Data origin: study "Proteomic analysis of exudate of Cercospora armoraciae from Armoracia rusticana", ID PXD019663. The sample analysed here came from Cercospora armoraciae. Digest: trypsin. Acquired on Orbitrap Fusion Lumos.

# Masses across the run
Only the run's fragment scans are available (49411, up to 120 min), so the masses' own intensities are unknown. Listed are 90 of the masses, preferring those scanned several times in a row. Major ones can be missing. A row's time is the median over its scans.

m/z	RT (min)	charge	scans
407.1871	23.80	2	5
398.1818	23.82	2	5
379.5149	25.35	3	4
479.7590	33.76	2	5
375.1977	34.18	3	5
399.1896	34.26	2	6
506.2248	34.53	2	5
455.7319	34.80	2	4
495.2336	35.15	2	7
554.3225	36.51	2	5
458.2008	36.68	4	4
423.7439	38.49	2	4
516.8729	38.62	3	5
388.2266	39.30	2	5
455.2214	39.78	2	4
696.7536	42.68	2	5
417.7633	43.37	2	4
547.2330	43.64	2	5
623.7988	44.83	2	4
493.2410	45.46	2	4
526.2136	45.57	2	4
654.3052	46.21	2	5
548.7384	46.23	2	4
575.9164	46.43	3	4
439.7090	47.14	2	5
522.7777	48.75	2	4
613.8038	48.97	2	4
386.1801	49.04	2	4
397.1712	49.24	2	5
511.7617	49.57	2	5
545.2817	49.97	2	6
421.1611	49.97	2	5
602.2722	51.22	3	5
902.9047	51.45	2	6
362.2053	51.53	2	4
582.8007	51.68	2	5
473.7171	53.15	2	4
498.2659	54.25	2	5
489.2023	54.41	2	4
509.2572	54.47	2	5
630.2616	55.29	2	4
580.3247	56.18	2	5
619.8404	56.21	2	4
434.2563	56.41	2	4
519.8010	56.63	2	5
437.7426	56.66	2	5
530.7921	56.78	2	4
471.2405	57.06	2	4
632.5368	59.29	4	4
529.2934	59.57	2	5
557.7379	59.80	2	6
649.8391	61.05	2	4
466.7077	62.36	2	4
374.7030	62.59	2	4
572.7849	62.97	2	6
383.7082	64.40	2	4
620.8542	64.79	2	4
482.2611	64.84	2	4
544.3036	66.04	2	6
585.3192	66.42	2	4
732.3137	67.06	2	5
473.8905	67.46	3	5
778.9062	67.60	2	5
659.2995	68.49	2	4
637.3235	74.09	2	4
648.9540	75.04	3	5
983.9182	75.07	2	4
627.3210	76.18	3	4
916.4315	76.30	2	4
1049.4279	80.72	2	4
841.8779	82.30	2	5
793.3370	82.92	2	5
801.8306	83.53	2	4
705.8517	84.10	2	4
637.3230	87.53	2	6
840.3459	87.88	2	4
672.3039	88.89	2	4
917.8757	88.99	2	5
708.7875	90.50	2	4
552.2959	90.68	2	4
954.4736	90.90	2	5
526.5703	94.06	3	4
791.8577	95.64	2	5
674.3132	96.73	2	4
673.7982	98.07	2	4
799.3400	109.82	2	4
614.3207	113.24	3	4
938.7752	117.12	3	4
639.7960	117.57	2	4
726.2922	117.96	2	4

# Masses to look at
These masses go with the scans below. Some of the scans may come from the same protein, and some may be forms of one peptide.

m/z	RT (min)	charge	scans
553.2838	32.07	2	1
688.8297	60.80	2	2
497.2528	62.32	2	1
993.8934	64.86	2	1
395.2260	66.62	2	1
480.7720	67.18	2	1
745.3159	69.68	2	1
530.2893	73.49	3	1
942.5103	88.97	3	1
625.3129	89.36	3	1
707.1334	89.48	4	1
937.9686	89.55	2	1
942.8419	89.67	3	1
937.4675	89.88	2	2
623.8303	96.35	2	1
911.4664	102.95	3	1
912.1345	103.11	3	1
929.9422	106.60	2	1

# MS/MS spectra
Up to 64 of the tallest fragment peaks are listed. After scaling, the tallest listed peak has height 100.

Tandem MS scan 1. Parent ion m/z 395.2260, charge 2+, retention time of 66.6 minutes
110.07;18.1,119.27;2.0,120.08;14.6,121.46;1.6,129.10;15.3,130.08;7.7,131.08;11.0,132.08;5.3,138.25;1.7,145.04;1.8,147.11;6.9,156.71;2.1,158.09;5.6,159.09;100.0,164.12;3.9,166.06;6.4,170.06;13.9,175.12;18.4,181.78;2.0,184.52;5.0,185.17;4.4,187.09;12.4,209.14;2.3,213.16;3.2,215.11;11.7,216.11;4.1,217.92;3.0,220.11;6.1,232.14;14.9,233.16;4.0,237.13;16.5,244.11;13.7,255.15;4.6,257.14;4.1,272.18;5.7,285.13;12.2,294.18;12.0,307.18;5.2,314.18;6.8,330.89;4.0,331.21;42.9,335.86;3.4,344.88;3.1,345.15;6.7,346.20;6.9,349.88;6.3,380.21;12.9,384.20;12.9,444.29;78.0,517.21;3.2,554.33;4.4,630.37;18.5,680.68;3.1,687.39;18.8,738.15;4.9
Proposed peptide: TGWIVGR isolated at M+1, confident, 99%
Source protein: D-serine dehydratase (CKM354_000179700, A0A9P3C6E4, Cercospora kikuchii)
What each peak is:
* 175.12 = y1
* 232.14 = y2
* 331.21 = y3
* 444.29 = y4
* 630.37 = y5
* 687.39 = y6
* 345.15 = b3
* 158.09 = y1-NH3
* 215.11 = y2-NH3
* 314.18 = y3-NH3
* 307.18 = y5-NH3^2
* 131.08 = a2
* 185.17 = internal IV-CO
* 213.16 = internal IV
* 216.11 = internal GW-CO
* 244.11 = internal GW
* 159.09 = immonium W

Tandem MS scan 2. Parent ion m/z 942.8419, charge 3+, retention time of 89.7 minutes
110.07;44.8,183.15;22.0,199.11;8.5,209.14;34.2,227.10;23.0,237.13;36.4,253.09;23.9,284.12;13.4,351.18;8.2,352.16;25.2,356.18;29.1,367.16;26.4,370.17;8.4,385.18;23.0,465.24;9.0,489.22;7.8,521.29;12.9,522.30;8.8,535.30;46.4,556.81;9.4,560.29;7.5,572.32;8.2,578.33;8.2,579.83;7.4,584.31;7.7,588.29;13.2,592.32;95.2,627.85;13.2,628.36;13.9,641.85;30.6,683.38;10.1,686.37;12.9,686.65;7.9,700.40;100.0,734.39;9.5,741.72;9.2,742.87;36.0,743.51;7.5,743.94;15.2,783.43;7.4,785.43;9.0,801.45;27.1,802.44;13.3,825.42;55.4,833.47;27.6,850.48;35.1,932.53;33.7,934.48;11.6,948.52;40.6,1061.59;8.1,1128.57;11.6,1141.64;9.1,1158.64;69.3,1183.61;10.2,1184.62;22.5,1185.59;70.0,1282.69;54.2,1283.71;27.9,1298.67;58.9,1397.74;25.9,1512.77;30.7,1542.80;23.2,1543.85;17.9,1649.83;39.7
Proposed peptide: AAGGQIVHVVHNVPEGTPIFTPGTNLAK isolated at M+2, fairly confident, 90%
Source protein: Isochorismatase-like domain-containing protein (CKM354_000816600, A0A9P3CKQ0, Cercospora kikuchii)
What each peak is:
* 700.40 = y7
* 801.45 = y8
* 948.52 = y9
* 1061.59 = y10
* 1158.64 = y11
* 579.83 = y11^2
* 1542.80 = y15
* 385.18 = b5
* 734.39 = b8
* 833.47 = b9
* 932.53 = b10
* 535.30 = b11^2
* 1183.61 = b12
* 592.32 = b12^2
* 1282.69 = b13
* 641.85 = b13^2
* 683.38 = y7-NH3
* 783.43 = y8-H2O
* 522.30 = y10-H2O^2
* 1141.64 = y11-NH3
* 1649.83 = b17-NH3
* 825.42 = b17-NH3^2
* 199.11 = internal TP
* 209.14 = internal VH-CO
* 227.10 = internal PE
* 237.13 = internal VH
* 284.12 = internal PEG
* 351.18 = internal VHN
* 370.17 = internal PGTN
* 110.07 = immonium H
* 1184.62 = b12 isotope

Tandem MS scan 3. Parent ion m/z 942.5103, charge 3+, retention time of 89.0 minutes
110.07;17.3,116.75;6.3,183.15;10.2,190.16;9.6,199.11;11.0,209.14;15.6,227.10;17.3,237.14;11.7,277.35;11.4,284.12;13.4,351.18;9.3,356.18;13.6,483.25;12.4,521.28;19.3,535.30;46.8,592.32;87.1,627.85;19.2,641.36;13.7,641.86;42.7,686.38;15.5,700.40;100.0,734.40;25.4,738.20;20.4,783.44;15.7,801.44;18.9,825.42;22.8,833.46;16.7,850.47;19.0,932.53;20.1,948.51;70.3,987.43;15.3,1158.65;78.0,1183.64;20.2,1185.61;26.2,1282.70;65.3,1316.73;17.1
Proposed peptide: AAGGQIVHVVHNVPEGTPIFTPGTNLAK isolated at M+1, fairly confident, 90%
Source protein: Isochorismatase-like domain-containing protein (CKM354_000816600, A0A9P3CKQ0, Cercospora kikuchii)
What each peak is:
* 700.40 = y7
* 801.44 = y8
* 948.51 = y9
* 1158.65 = y11
* 1316.73 = y13
* 734.40 = b8
* 833.46 = b9
* 932.53 = b10
* 535.30 = b11^2
* 1183.64 = b12
* 592.32 = b12^2
* 1282.70 = b13
* 641.86 = b13^2
* 783.44 = y8-H2O
* 825.42 = b17-NH3^2
* 199.11 = internal TP
* 209.14 = internal VH-CO
* 227.10 = internal PE
* 237.14 = internal VH
* 284.12 = internal PEG
* 483.25 = internal PGTNL
* 110.07 = immonium H

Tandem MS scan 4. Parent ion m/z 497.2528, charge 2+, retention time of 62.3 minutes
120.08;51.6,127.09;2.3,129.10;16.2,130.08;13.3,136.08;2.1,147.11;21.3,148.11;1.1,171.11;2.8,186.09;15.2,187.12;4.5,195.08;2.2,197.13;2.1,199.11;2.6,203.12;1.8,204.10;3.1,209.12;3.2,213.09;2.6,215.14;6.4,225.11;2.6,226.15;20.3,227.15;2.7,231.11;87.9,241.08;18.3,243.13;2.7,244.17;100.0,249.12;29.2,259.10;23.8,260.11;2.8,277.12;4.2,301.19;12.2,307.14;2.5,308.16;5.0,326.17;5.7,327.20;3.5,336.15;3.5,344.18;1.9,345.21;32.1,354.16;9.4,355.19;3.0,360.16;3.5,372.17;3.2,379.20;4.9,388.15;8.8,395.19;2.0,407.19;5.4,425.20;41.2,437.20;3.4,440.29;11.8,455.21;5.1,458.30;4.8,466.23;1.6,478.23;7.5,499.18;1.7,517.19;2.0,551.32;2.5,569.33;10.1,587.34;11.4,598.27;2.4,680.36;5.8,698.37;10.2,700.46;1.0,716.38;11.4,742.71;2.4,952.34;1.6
Proposed peptide: EFEELTPK isolated at M+1, confident, 99%
Source protein: Isochorismatase-like domain-containing protein (CKM354_000816600, A0A9P3CKQ0, Cercospora kikuchii)
What each peak is:
* 147.11 = y1
* 244.17 = y2
* 345.21 = y3
* 458.30 = y4
* 587.34 = y5
* 716.38 = y6
* 277.12 = b2
* 129.10 = y1-H2O
* 226.15 = y2-H2O
* 440.29 = y4-H2O
* 569.33 = y5-H2O
* 698.37 = y6-H2O
* 388.15 = b3-H2O
* 517.19 = b4-H2O
* 249.12 = a2
* 171.11 = internal TP-CO
* 197.13 = internal LT-H2O
* 199.11 = internal TP
* 215.14 = internal LT
* 243.13 = internal EL
* 326.17 = internal ELT-H2O
* 344.18 = internal ELT
* 354.16 = internal EEL-H2O
* 372.17 = internal EEL
* 120.08 = immonium F

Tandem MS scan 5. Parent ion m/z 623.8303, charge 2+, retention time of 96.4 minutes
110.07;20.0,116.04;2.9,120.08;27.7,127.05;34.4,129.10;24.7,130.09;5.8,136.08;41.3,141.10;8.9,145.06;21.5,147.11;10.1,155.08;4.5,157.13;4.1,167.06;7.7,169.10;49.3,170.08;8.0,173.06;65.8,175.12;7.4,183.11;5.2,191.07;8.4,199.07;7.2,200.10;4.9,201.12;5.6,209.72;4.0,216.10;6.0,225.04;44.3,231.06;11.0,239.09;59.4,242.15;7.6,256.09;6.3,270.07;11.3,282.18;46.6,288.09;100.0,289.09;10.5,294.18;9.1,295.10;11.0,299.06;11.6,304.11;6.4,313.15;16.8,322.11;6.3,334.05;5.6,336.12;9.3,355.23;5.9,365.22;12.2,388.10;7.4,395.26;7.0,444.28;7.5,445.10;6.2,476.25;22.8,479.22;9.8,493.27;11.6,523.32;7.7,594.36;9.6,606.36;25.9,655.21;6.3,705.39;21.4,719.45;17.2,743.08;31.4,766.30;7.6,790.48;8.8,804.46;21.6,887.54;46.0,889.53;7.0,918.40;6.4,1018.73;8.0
Proposed peptide: GDDAPAILQAFK isolated at M+1, confident, 99%
Source protein: Glycoside hydrolase family 28 protein (CKM354_001207300, A0A9P3D135, Cercospora kikuchii)
What each peak is:
* 147.11 = y1
* 294.18 = y2
* 365.22 = y3
* 493.27 = y4
* 606.36 = y5
* 719.45 = y6
* 790.48 = y7
* 887.54 = y8
* 444.28 = y8^2
* 173.06 = b2
* 130.09 = y1-NH3
* 476.25 = y4-NH3
* 270.07 = b3-H2O
* 145.06 = a2
* 282.18 = internal PAI
* 355.23 = internal ILQ
* 395.26 = internal PAIL
* 523.32 = internal PAILQ
* 594.36 = internal PAILQA
* 120.08 = immonium F

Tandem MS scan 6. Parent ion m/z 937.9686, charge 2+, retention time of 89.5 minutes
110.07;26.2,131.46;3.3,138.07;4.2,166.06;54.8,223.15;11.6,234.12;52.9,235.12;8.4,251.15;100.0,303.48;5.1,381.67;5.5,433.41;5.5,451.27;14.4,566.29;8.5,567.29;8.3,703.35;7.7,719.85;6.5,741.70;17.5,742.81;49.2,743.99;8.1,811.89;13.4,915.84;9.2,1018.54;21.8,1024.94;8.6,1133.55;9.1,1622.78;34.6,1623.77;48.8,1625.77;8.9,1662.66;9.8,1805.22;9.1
Proposed peptide: IHPSSFADTTLHDYLR isolated at M+2, fairly confident, 90%
Source protein: Isochorismatase-like domain-containing protein (CKM354_000816600, A0A9P3CKQ0, Cercospora kikuchii)
What each peak is:
* 451.27 = y3
* 566.29 = y4
* 703.35 = y5
* 1018.54 = y8
* 1133.55 = y9
* 567.29 = y9^2
* 719.85 = y12^2
* 1622.78 = y14
* 811.89 = y14^2
* 251.15 = b2
* 223.15 = a2
* 235.12 = internal HP
* 110.07 = immonium H

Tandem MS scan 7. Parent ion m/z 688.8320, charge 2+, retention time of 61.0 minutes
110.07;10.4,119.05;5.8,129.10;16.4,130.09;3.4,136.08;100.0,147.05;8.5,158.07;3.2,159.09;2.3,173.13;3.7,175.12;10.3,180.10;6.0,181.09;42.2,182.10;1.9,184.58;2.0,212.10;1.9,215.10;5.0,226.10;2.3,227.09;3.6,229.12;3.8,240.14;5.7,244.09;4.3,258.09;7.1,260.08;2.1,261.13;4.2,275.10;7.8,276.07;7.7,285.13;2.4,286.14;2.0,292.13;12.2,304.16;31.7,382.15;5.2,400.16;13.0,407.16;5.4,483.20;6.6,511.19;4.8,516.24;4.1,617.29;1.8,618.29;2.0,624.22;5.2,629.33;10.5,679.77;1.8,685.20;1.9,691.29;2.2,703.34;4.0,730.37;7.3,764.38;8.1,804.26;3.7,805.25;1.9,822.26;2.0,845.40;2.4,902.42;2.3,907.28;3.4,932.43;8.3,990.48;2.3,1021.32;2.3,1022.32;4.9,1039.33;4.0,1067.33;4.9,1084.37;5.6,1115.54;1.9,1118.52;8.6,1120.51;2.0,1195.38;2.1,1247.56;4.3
Proposed peptide: KEWSDLTPDER isolated at M+1, confident, 99%
Source protein: Tyrosinase copper-binding domain-containing protein (CKM354_000644400, A0A9P3CF74, Cercospora kikuchii)
What each peak is:
* 175.12 = y1
* 304.16 = y2
* 516.24 = y4
* 617.29 = y5
* 730.37 = y6
* 845.40 = y7
* 932.43 = y8
* 1118.52 = y9
* 1247.56 = y10
* 240.14 = b2-H2O
* 159.09 = immonium W

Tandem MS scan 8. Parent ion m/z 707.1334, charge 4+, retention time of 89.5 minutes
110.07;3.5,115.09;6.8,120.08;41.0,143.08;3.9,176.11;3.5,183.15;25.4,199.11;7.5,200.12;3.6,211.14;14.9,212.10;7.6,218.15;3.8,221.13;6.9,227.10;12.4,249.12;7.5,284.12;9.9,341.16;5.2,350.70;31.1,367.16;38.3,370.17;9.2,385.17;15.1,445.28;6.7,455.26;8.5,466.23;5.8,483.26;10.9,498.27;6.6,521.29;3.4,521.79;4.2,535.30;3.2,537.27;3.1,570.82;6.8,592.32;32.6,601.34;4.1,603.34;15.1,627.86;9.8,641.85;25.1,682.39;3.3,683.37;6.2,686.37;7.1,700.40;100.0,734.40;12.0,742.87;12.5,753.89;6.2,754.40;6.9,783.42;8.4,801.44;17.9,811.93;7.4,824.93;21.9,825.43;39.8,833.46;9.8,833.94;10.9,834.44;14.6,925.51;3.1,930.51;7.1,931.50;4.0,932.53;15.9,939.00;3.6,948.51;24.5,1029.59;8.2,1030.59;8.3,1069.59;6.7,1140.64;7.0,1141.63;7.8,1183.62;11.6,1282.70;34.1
Proposed peptide: AAGGQIVHVVHNVPEGTPIFTPGTNLAK isolated at M+1, confident, 99%
Source protein: Isochorismatase-like domain-containing protein (CKM354_000816600, A0A9P3CKQ0, Cercospora kikuchii)
What each peak is:
* 218.15 = y2
* 445.28 = y4
* 603.34 = y6
* 700.40 = y7
* 350.70 = y7^2
* 801.44 = y8
* 948.51 = y9
* 143.08 = b2
* 498.27 = b6
* 833.46 = b9
* 932.53 = b10
* 1069.59 = b11
* 535.30 = b11^2
* 1183.62 = b12
* 592.32 = b12^2
* 1282.70 = b13
* 641.85 = b13^2
* 783.42 = b16^2
* 833.94 = b17^2
* 939.00 = b19^2
* 682.39 = y7-H2O
* 683.37 = y7-NH3
* 930.51 = y9-H2O
* 1140.64 = y11-H2O
* 1141.63 = y11-NH3
* 570.82 = y11-H2O^2
* 824.93 = b17-H2O^2
* 115.09 = a2
* 183.15 = internal PI-CO
* 199.11 = internal TP
* 211.14 = internal PI
* 221.13 = internal FT-CO
* 227.10 = internal PE
* 249.12 = internal FT
* 284.12 = internal PEG
* 370.17 = internal PGTN
* 385.17 = internal PEGT
* 483.26 = internal PGTNL
* 110.07 = immonium H
* 120.08 = immonium F
* 825.43 = b17-H2O^2 isotope
* 834.44 = b17^2 isotope

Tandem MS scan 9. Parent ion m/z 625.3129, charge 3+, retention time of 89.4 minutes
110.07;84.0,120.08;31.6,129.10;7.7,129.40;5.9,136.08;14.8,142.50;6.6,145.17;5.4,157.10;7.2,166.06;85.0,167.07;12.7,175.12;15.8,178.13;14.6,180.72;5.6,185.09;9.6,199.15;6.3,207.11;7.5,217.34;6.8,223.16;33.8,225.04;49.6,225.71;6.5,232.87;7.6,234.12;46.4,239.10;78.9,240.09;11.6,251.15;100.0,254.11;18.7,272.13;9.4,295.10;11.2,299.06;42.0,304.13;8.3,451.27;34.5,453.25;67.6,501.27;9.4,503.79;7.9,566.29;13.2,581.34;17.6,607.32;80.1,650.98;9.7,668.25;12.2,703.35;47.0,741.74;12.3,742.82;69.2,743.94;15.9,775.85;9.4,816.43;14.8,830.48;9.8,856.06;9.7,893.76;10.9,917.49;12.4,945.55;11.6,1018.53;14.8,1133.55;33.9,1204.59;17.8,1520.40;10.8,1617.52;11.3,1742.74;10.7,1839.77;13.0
Proposed peptide: IHPSSFADTTLHDYLR isolated at M+1, confident, 99%
Source protein: Isochorismatase-like domain-containing protein (CKM354_000816600, A0A9P3CKQ0, Cercospora kikuchii)
What each peak is:
* 175.12 = y1
* 451.27 = y3
* 566.29 = y4
* 703.35 = y5
* 816.43 = y6
* 917.49 = y7
* 1018.53 = y8
* 1133.55 = y9
* 1204.59 = y10
* 251.15 = b2
* 223.16 = a2
* 254.11 = internal PSS-H2O
* 272.13 = internal PSS
* 453.25 = internal TTLH
* 110.07 = immonium H
* 120.08 = immonium F
* 136.08 = immonium Y

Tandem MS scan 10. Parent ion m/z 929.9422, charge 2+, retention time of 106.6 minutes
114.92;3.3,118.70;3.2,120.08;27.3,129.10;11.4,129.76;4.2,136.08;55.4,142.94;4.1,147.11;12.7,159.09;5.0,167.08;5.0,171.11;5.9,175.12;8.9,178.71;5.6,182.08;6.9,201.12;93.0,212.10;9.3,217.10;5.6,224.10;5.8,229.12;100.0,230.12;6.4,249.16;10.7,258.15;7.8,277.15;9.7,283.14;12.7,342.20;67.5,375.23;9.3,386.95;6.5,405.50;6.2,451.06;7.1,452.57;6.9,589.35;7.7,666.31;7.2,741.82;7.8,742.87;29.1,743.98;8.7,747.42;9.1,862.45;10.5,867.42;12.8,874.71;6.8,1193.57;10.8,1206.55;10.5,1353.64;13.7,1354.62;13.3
Proposed peptide: DILYFNDDDGTTLVEK isolated at M+1, confident, 99%
Source protein: 6-phosphogluconate dehydrogenase, decarboxylating (CKM354_001197000, A0A9P3CTA8, Cercospora kikuchii)
What each peak is:
* 147.11 = y1
* 375.23 = y3
* 589.35 = y5
* 747.42 = y7
* 862.45 = y8
* 1206.55 = y11
* 229.12 = b2
* 342.20 = b3
* 129.10 = y1-H2O
* 258.15 = y2-H2O
* 201.12 = a2
* 249.16 = internal LY-CO
* 277.15 = internal LY
* 120.08 = immonium F
* 136.08 = immonium Y

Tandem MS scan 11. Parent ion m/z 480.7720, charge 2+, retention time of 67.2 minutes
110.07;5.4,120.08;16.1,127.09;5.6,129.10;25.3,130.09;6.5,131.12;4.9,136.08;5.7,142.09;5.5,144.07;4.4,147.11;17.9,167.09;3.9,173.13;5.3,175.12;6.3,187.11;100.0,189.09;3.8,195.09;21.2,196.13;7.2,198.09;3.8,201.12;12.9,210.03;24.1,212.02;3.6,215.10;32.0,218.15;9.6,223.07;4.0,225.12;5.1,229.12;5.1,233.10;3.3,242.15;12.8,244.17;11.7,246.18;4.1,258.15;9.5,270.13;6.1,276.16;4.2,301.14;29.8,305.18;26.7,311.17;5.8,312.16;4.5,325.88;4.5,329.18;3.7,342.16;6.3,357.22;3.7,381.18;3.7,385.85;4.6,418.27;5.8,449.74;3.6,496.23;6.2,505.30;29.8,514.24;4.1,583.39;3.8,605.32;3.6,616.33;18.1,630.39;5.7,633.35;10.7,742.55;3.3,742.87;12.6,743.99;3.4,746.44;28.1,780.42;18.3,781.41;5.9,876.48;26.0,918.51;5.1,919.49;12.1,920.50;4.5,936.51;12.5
Proposed peptide: DVLQSISAK, confident, 99%
Source protein: 6-phosphogluconate dehydrogenase, decarboxylating (CKM354_001197000, A0A9P3CTA8, Cercospora kikuchii)
What each peak is:
* 147.11 = y1
* 218.15 = y2
* 305.18 = y3
* 418.27 = y4
* 505.30 = y5
* 633.35 = y6
* 746.44 = y7
* 215.10 = b2
* 130.09 = y1-NH3
* 201.12 = y2-NH3
* 616.33 = y6-NH3
* 187.11 = a2
* 242.15 = internal LQ
* 311.17 = internal LQS-H2O
* 329.18 = internal LQS

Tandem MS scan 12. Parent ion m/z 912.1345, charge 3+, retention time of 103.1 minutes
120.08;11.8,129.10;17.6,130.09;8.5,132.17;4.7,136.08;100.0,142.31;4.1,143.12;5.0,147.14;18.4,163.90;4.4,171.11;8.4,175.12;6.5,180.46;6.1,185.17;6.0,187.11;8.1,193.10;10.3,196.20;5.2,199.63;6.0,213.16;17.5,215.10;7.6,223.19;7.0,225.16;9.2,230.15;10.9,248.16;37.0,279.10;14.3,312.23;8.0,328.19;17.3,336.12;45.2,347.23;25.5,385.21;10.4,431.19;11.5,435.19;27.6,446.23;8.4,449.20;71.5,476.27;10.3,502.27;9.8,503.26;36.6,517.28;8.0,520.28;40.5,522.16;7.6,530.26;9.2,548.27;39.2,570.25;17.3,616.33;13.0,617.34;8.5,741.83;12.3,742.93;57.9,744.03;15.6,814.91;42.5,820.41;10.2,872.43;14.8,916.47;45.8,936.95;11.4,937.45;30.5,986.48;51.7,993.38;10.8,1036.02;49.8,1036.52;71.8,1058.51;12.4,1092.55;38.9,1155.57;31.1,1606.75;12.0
Proposed peptide: LGYDVLVVEDGVGDRDIPGASGAEVTK isolated at M+3, fairly confident, 90%
Source protein: Isochorismatase-like domain-containing protein (CKM354_000816600, A0A9P3CKQ0, Cercospora kikuchii)
What each peak is:
* 248.16 = y2
* 347.23 = y3
* 476.27 = y4
* 916.47 = y10
* 814.91 = y17^2
* 872.43 = y18^2
* 936.95 = y19^2
* 986.48 = y20^2
* 1036.02 = y21^2
* 1092.55 = y22^2
* 171.11 = b2
* 449.20 = b4
* 548.27 = b5
* 129.10 = y1-H2O
* 130.09 = y1-NH3
* 230.15 = y2-H2O
* 431.19 = b4-H2O
* 530.26 = b5-H2O
* 143.12 = a2
* 520.28 = a5
* 185.17 = internal VL-CO
* 187.11 = internal DV-CO
* 213.16 = internal VL
* 215.10 = internal DV
* 279.10 = internal YD
* 312.23 = internal VLV
* 328.19 = internal DVL
* 336.12 = internal GYD
* 435.19 = internal GYDV
* 136.08 = immonium Y
* 937.45 = y19^2 isotope
* 1036.52 = y21^2 isotope

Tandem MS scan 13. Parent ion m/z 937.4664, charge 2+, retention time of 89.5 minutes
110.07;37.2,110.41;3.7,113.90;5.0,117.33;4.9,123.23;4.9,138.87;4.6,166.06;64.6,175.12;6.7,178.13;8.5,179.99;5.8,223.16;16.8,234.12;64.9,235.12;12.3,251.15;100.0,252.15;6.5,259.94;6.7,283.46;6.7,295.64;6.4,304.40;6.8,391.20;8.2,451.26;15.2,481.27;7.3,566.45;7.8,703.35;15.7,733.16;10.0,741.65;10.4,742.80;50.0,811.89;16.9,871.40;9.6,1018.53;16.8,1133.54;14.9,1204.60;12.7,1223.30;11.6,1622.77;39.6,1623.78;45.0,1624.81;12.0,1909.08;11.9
Proposed peptide: IHPSSFADTTLHDYLR isolated at M+1, fairly confident, 90%
Source protein: Isochorismatase-like domain-containing protein (CKM354_000816600, A0A9P3CKQ0, Cercospora kikuchii)
What each peak is:
* 175.12 = y1
* 451.26 = y3
* 703.35 = y5
* 1018.53 = y8
* 1133.54 = y9
* 1204.60 = y10
* 1622.77 = y14
* 811.89 = y14^2
* 251.15 = b2
* 871.40 = y15-H2O^2
* 223.16 = a2
* 235.12 = internal HP
* 110.07 = immonium H
* 1623.78 = y14 isotope

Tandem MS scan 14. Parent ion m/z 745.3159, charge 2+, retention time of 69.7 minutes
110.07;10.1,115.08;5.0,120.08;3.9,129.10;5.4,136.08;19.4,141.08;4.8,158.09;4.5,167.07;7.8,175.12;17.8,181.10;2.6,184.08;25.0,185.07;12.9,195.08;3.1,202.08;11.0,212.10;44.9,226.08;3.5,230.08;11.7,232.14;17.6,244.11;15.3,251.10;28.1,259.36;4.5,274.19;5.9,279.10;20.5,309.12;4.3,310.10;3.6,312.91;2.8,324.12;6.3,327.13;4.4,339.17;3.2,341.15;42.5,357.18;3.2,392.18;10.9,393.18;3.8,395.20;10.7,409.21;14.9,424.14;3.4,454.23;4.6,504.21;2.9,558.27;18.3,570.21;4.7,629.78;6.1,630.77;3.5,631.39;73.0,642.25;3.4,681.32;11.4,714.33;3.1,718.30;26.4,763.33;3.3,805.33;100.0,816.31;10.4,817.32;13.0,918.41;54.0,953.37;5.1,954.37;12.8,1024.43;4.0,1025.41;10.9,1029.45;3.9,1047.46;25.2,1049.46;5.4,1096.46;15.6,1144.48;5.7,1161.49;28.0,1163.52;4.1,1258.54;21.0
Proposed peptide: NDPNELSC(cam)YYGR isolated at M+2, confident, 99%
Source protein: Secreted protein (CB0940_10607, A0A2G5HUA0, Cercospora beticola)
What each peak is:
* 175.12 = y1
* 232.14 = y2
* 395.20 = y3
* 558.27 = y4
* 718.30 = y5
* 805.33 = y6
* 918.41 = y7
* 1047.46 = y8
* 1161.49 = y9
* 1258.54 = y10
* 629.78 = y10^2
* 230.08 = b2
* 327.13 = b3
* 570.21 = b5
* 158.09 = y1-NH3
* 1029.45 = y8-H2O
* 1144.48 = y9-NH3
* 309.12 = b3-H2O
* 310.10 = b3-NH3
* 424.14 = b4-NH3
* 202.08 = a2
* 212.10 = internal PN
* 339.17 = internal NEL-H2O
* 341.15 = internal PNE
* 357.18 = internal NEL
* 454.23 = internal PNEL
* 136.08 = immonium Y

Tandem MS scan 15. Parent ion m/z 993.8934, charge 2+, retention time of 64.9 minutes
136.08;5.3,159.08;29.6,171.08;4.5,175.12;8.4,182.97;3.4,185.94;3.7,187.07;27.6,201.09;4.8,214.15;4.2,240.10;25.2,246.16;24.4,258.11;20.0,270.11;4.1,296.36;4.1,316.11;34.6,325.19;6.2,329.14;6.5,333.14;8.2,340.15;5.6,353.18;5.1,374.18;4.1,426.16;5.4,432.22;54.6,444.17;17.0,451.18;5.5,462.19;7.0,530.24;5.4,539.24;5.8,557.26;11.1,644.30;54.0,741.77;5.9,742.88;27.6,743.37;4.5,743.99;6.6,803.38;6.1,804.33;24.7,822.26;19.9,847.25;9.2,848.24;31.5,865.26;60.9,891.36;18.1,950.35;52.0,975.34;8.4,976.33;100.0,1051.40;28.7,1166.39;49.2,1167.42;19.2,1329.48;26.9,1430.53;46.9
Proposed peptide: DAEQLTYDC(cam)SC(cam)PDGEAR, confident, 99%
Source protein: DUF7707 domain-containing protein (CKM354_001281000, A0A9P3L2A3, Cercospora kikuchii)
What each peak is:
* 175.12 = y1
* 246.16 = y2
* 432.22 = y4
* 644.30 = y6
* 804.33 = y7
* 891.36 = y8
* 1051.40 = y9
* 1329.48 = y11
* 1430.53 = y12
* 187.07 = b2
* 316.11 = b3
* 444.17 = b4
* 557.26 = b5
* 426.16 = b4-H2O
* 201.09 = internal AE
* 240.10 = internal EQ-H2O
* 258.11 = internal EQ
* 270.11 = internal PDG
* 329.14 = internal AEQ
* 136.08 = immonium Y

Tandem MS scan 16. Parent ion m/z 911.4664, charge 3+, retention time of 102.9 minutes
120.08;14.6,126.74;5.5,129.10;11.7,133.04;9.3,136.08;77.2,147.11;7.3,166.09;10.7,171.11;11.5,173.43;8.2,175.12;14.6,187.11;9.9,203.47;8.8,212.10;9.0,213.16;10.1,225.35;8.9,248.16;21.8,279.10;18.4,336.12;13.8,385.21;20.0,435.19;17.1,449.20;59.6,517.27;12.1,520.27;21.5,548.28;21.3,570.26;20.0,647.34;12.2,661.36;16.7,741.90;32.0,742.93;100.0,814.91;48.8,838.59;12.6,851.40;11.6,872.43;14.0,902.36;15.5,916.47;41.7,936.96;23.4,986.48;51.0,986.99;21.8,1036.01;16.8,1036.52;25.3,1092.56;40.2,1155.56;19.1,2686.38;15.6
Proposed peptide: LGYDVLVVEDGVGDRDIPGASGAEVTK isolated at M+1, fairly confident, 90%
Source protein: Isochorismatase-like domain-containing protein (CKM354_000816600, A0A9P3CKQ0, Cercospora kikuchii)
What each peak is:
* 147.11 = y1
* 248.16 = y2
* 916.47 = y10
* 814.91 = y17^2
* 872.43 = y18^2
* 936.96 = y19^2
* 986.48 = y20^2
* 1036.01 = y21^2
* 1092.56 = y22^2
* 171.11 = b2
* 449.20 = b4
* 548.28 = b5
* 661.36 = b6
* 129.10 = y1-H2O
* 520.27 = a5
* 213.16 = internal VL
* 279.10 = internal YD
* 336.12 = internal GYD
* 435.19 = internal GYDV
* 136.08 = immonium Y
* 1036.52 = y21^2 isotope

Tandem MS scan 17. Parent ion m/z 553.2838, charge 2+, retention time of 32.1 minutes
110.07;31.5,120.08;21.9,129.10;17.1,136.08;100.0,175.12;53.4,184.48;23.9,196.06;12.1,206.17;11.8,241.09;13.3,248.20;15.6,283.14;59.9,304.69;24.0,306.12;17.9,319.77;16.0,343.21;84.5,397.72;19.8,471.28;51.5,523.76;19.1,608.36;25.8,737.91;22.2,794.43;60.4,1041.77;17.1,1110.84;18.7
Proposed peptide: YFGEHKPAR isolated at M+1, confident, 98%
Source protein: Uncharacterized protein (CKM354_000530400, A0A9P3CD25, Cercospora kikuchii)
What each peak is:
* 175.12 = y1
* 343.21 = y3
* 608.36 = y5
* 304.69 = y5^2
* 794.43 = y7
* 397.72 = y7^2
* 283.14 = a2
* 110.07 = immonium H
* 120.08 = immonium F
* 136.08 = immonium Y

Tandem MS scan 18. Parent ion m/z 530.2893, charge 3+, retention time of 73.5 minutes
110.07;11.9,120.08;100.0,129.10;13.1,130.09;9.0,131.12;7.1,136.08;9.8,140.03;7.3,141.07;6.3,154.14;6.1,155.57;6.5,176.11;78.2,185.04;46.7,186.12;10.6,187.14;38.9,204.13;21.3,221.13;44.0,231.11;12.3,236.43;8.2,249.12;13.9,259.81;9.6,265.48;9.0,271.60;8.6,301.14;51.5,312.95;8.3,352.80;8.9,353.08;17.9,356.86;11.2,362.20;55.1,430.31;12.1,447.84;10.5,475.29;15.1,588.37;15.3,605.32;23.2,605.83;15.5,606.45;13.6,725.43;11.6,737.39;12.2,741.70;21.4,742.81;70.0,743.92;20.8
Proposed peptide: FTLQGTNTHLIGTGK isolated at M+1, fairly confident, 90%
Source protein: Metallo-beta-lactamase domain-containing protein (CKM354_000205800, A0A9P3CC39, Cercospora kikuchii)
What each peak is:
* 204.13 = y2
* 475.29 = y5
* 588.37 = y6
* 725.43 = y7
* 249.12 = b2
* 362.20 = b3
* 129.10 = y1-H2O
* 130.09 = y1-NH3
* 186.12 = y2-H2O
* 231.11 = b2-H2O
* 605.32 = b11-NH3^2
* 221.13 = a2
* 110.07 = immonium H
* 120.08 = immonium F

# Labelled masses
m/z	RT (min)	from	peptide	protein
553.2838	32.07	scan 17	YFGEHKPAR isolated at M+1	Uncharacterized protein (A0A9P3CD25)
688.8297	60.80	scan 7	KEWSDLTPDER isolated at M+1	Tyrosinase copper-binding domain-containing protein (A0A9P3CF74)
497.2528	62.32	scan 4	EFEELTPK isolated at M+1	Isochorismatase-like domain-containing protein (A0A9P3CKQ0)
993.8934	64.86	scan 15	DAEQLTYDC(cam)SC(cam)PDGEAR	DUF7707 domain-containing protein (A0A9P3L2A3)
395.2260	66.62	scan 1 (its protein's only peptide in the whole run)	TGWIVGR isolated at M+1	D-serine dehydratase (A0A9P3C6E4) (rests on one peptide)
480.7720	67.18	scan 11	DVLQSISAK	6-phosphogluconate dehydrogenase, decarboxylating (A0A9P3CTA8)
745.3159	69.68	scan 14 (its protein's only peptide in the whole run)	NDPNELSC(cam)YYGR isolated at M+2	Secreted protein (A0A2G5HUA0) (rests on one peptide)
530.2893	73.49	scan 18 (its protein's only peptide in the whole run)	FTLQGTNTHLIGTGK isolated at M+1	Metallo-beta-lactamase domain-containing protein (A0A9P3CC39) (rests on one peptide)
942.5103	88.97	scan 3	AAGGQIVHVVHNVPEGTPIFTPGTNLAK isolated at M+1	Isochorismatase-like domain-containing protein (A0A9P3CKQ0)
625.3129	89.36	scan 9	IHPSSFADTTLHDYLR isolated at M+1	Isochorismatase-like domain-containing protein (A0A9P3CKQ0)
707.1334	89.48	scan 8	AAGGQIVHVVHNVPEGTPIFTPGTNLAK isolated at M+1	Isochorismatase-like domain-containing protein (A0A9P3CKQ0)
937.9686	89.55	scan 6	IHPSSFADTTLHDYLR isolated at M+2	Isochorismatase-like domain-containing protein (A0A9P3CKQ0)
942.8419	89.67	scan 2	AAGGQIVHVVHNVPEGTPIFTPGTNLAK isolated at M+2	Isochorismatase-like domain-containing protein (A0A9P3CKQ0)
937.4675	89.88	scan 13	IHPSSFADTTLHDYLR isolated at M+1	Isochorismatase-like domain-containing protein (A0A9P3CKQ0)
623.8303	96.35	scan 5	GDDAPAILQAFK isolated at M+1	Glycoside hydrolase family 28 protein (A0A9P3D135)
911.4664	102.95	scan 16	LGYDVLVVEDGVGDRDIPGASGAEVTK isolated at M+1	Isochorismatase-like domain-containing protein (A0A9P3CKQ0)
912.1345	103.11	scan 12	LGYDVLVVEDGVGDRDIPGASGAEVTK isolated at M+3	Isochorismatase-like domain-containing protein (A0A9P3CKQ0)
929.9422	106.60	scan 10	DILYFNDDDGTTLVEK isolated at M+1	6-phosphogluconate dehydrogenase, decarboxylating (A0A9P3CTA8)

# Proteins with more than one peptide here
- Scans 2, 3, 4, 6, 8, 9, 12, 13 and 16: 4 peptides of Isochorismatase-like domain-containing protein (CKM354_000816600, A0A9P3CKQ0, Cercospora kikuchii). These scans cover residues 58-93, 102-117 and 145-171 of its 191 residues.
- Scans 10 and 11: 2 peptides of 6-phosphogluconate dehydrogenase, decarboxylating (CKM354_001197000, A0A9P3CTA8, Cercospora kikuchii). These scans cover residues 202-210 and 284-299 of its 535 residues.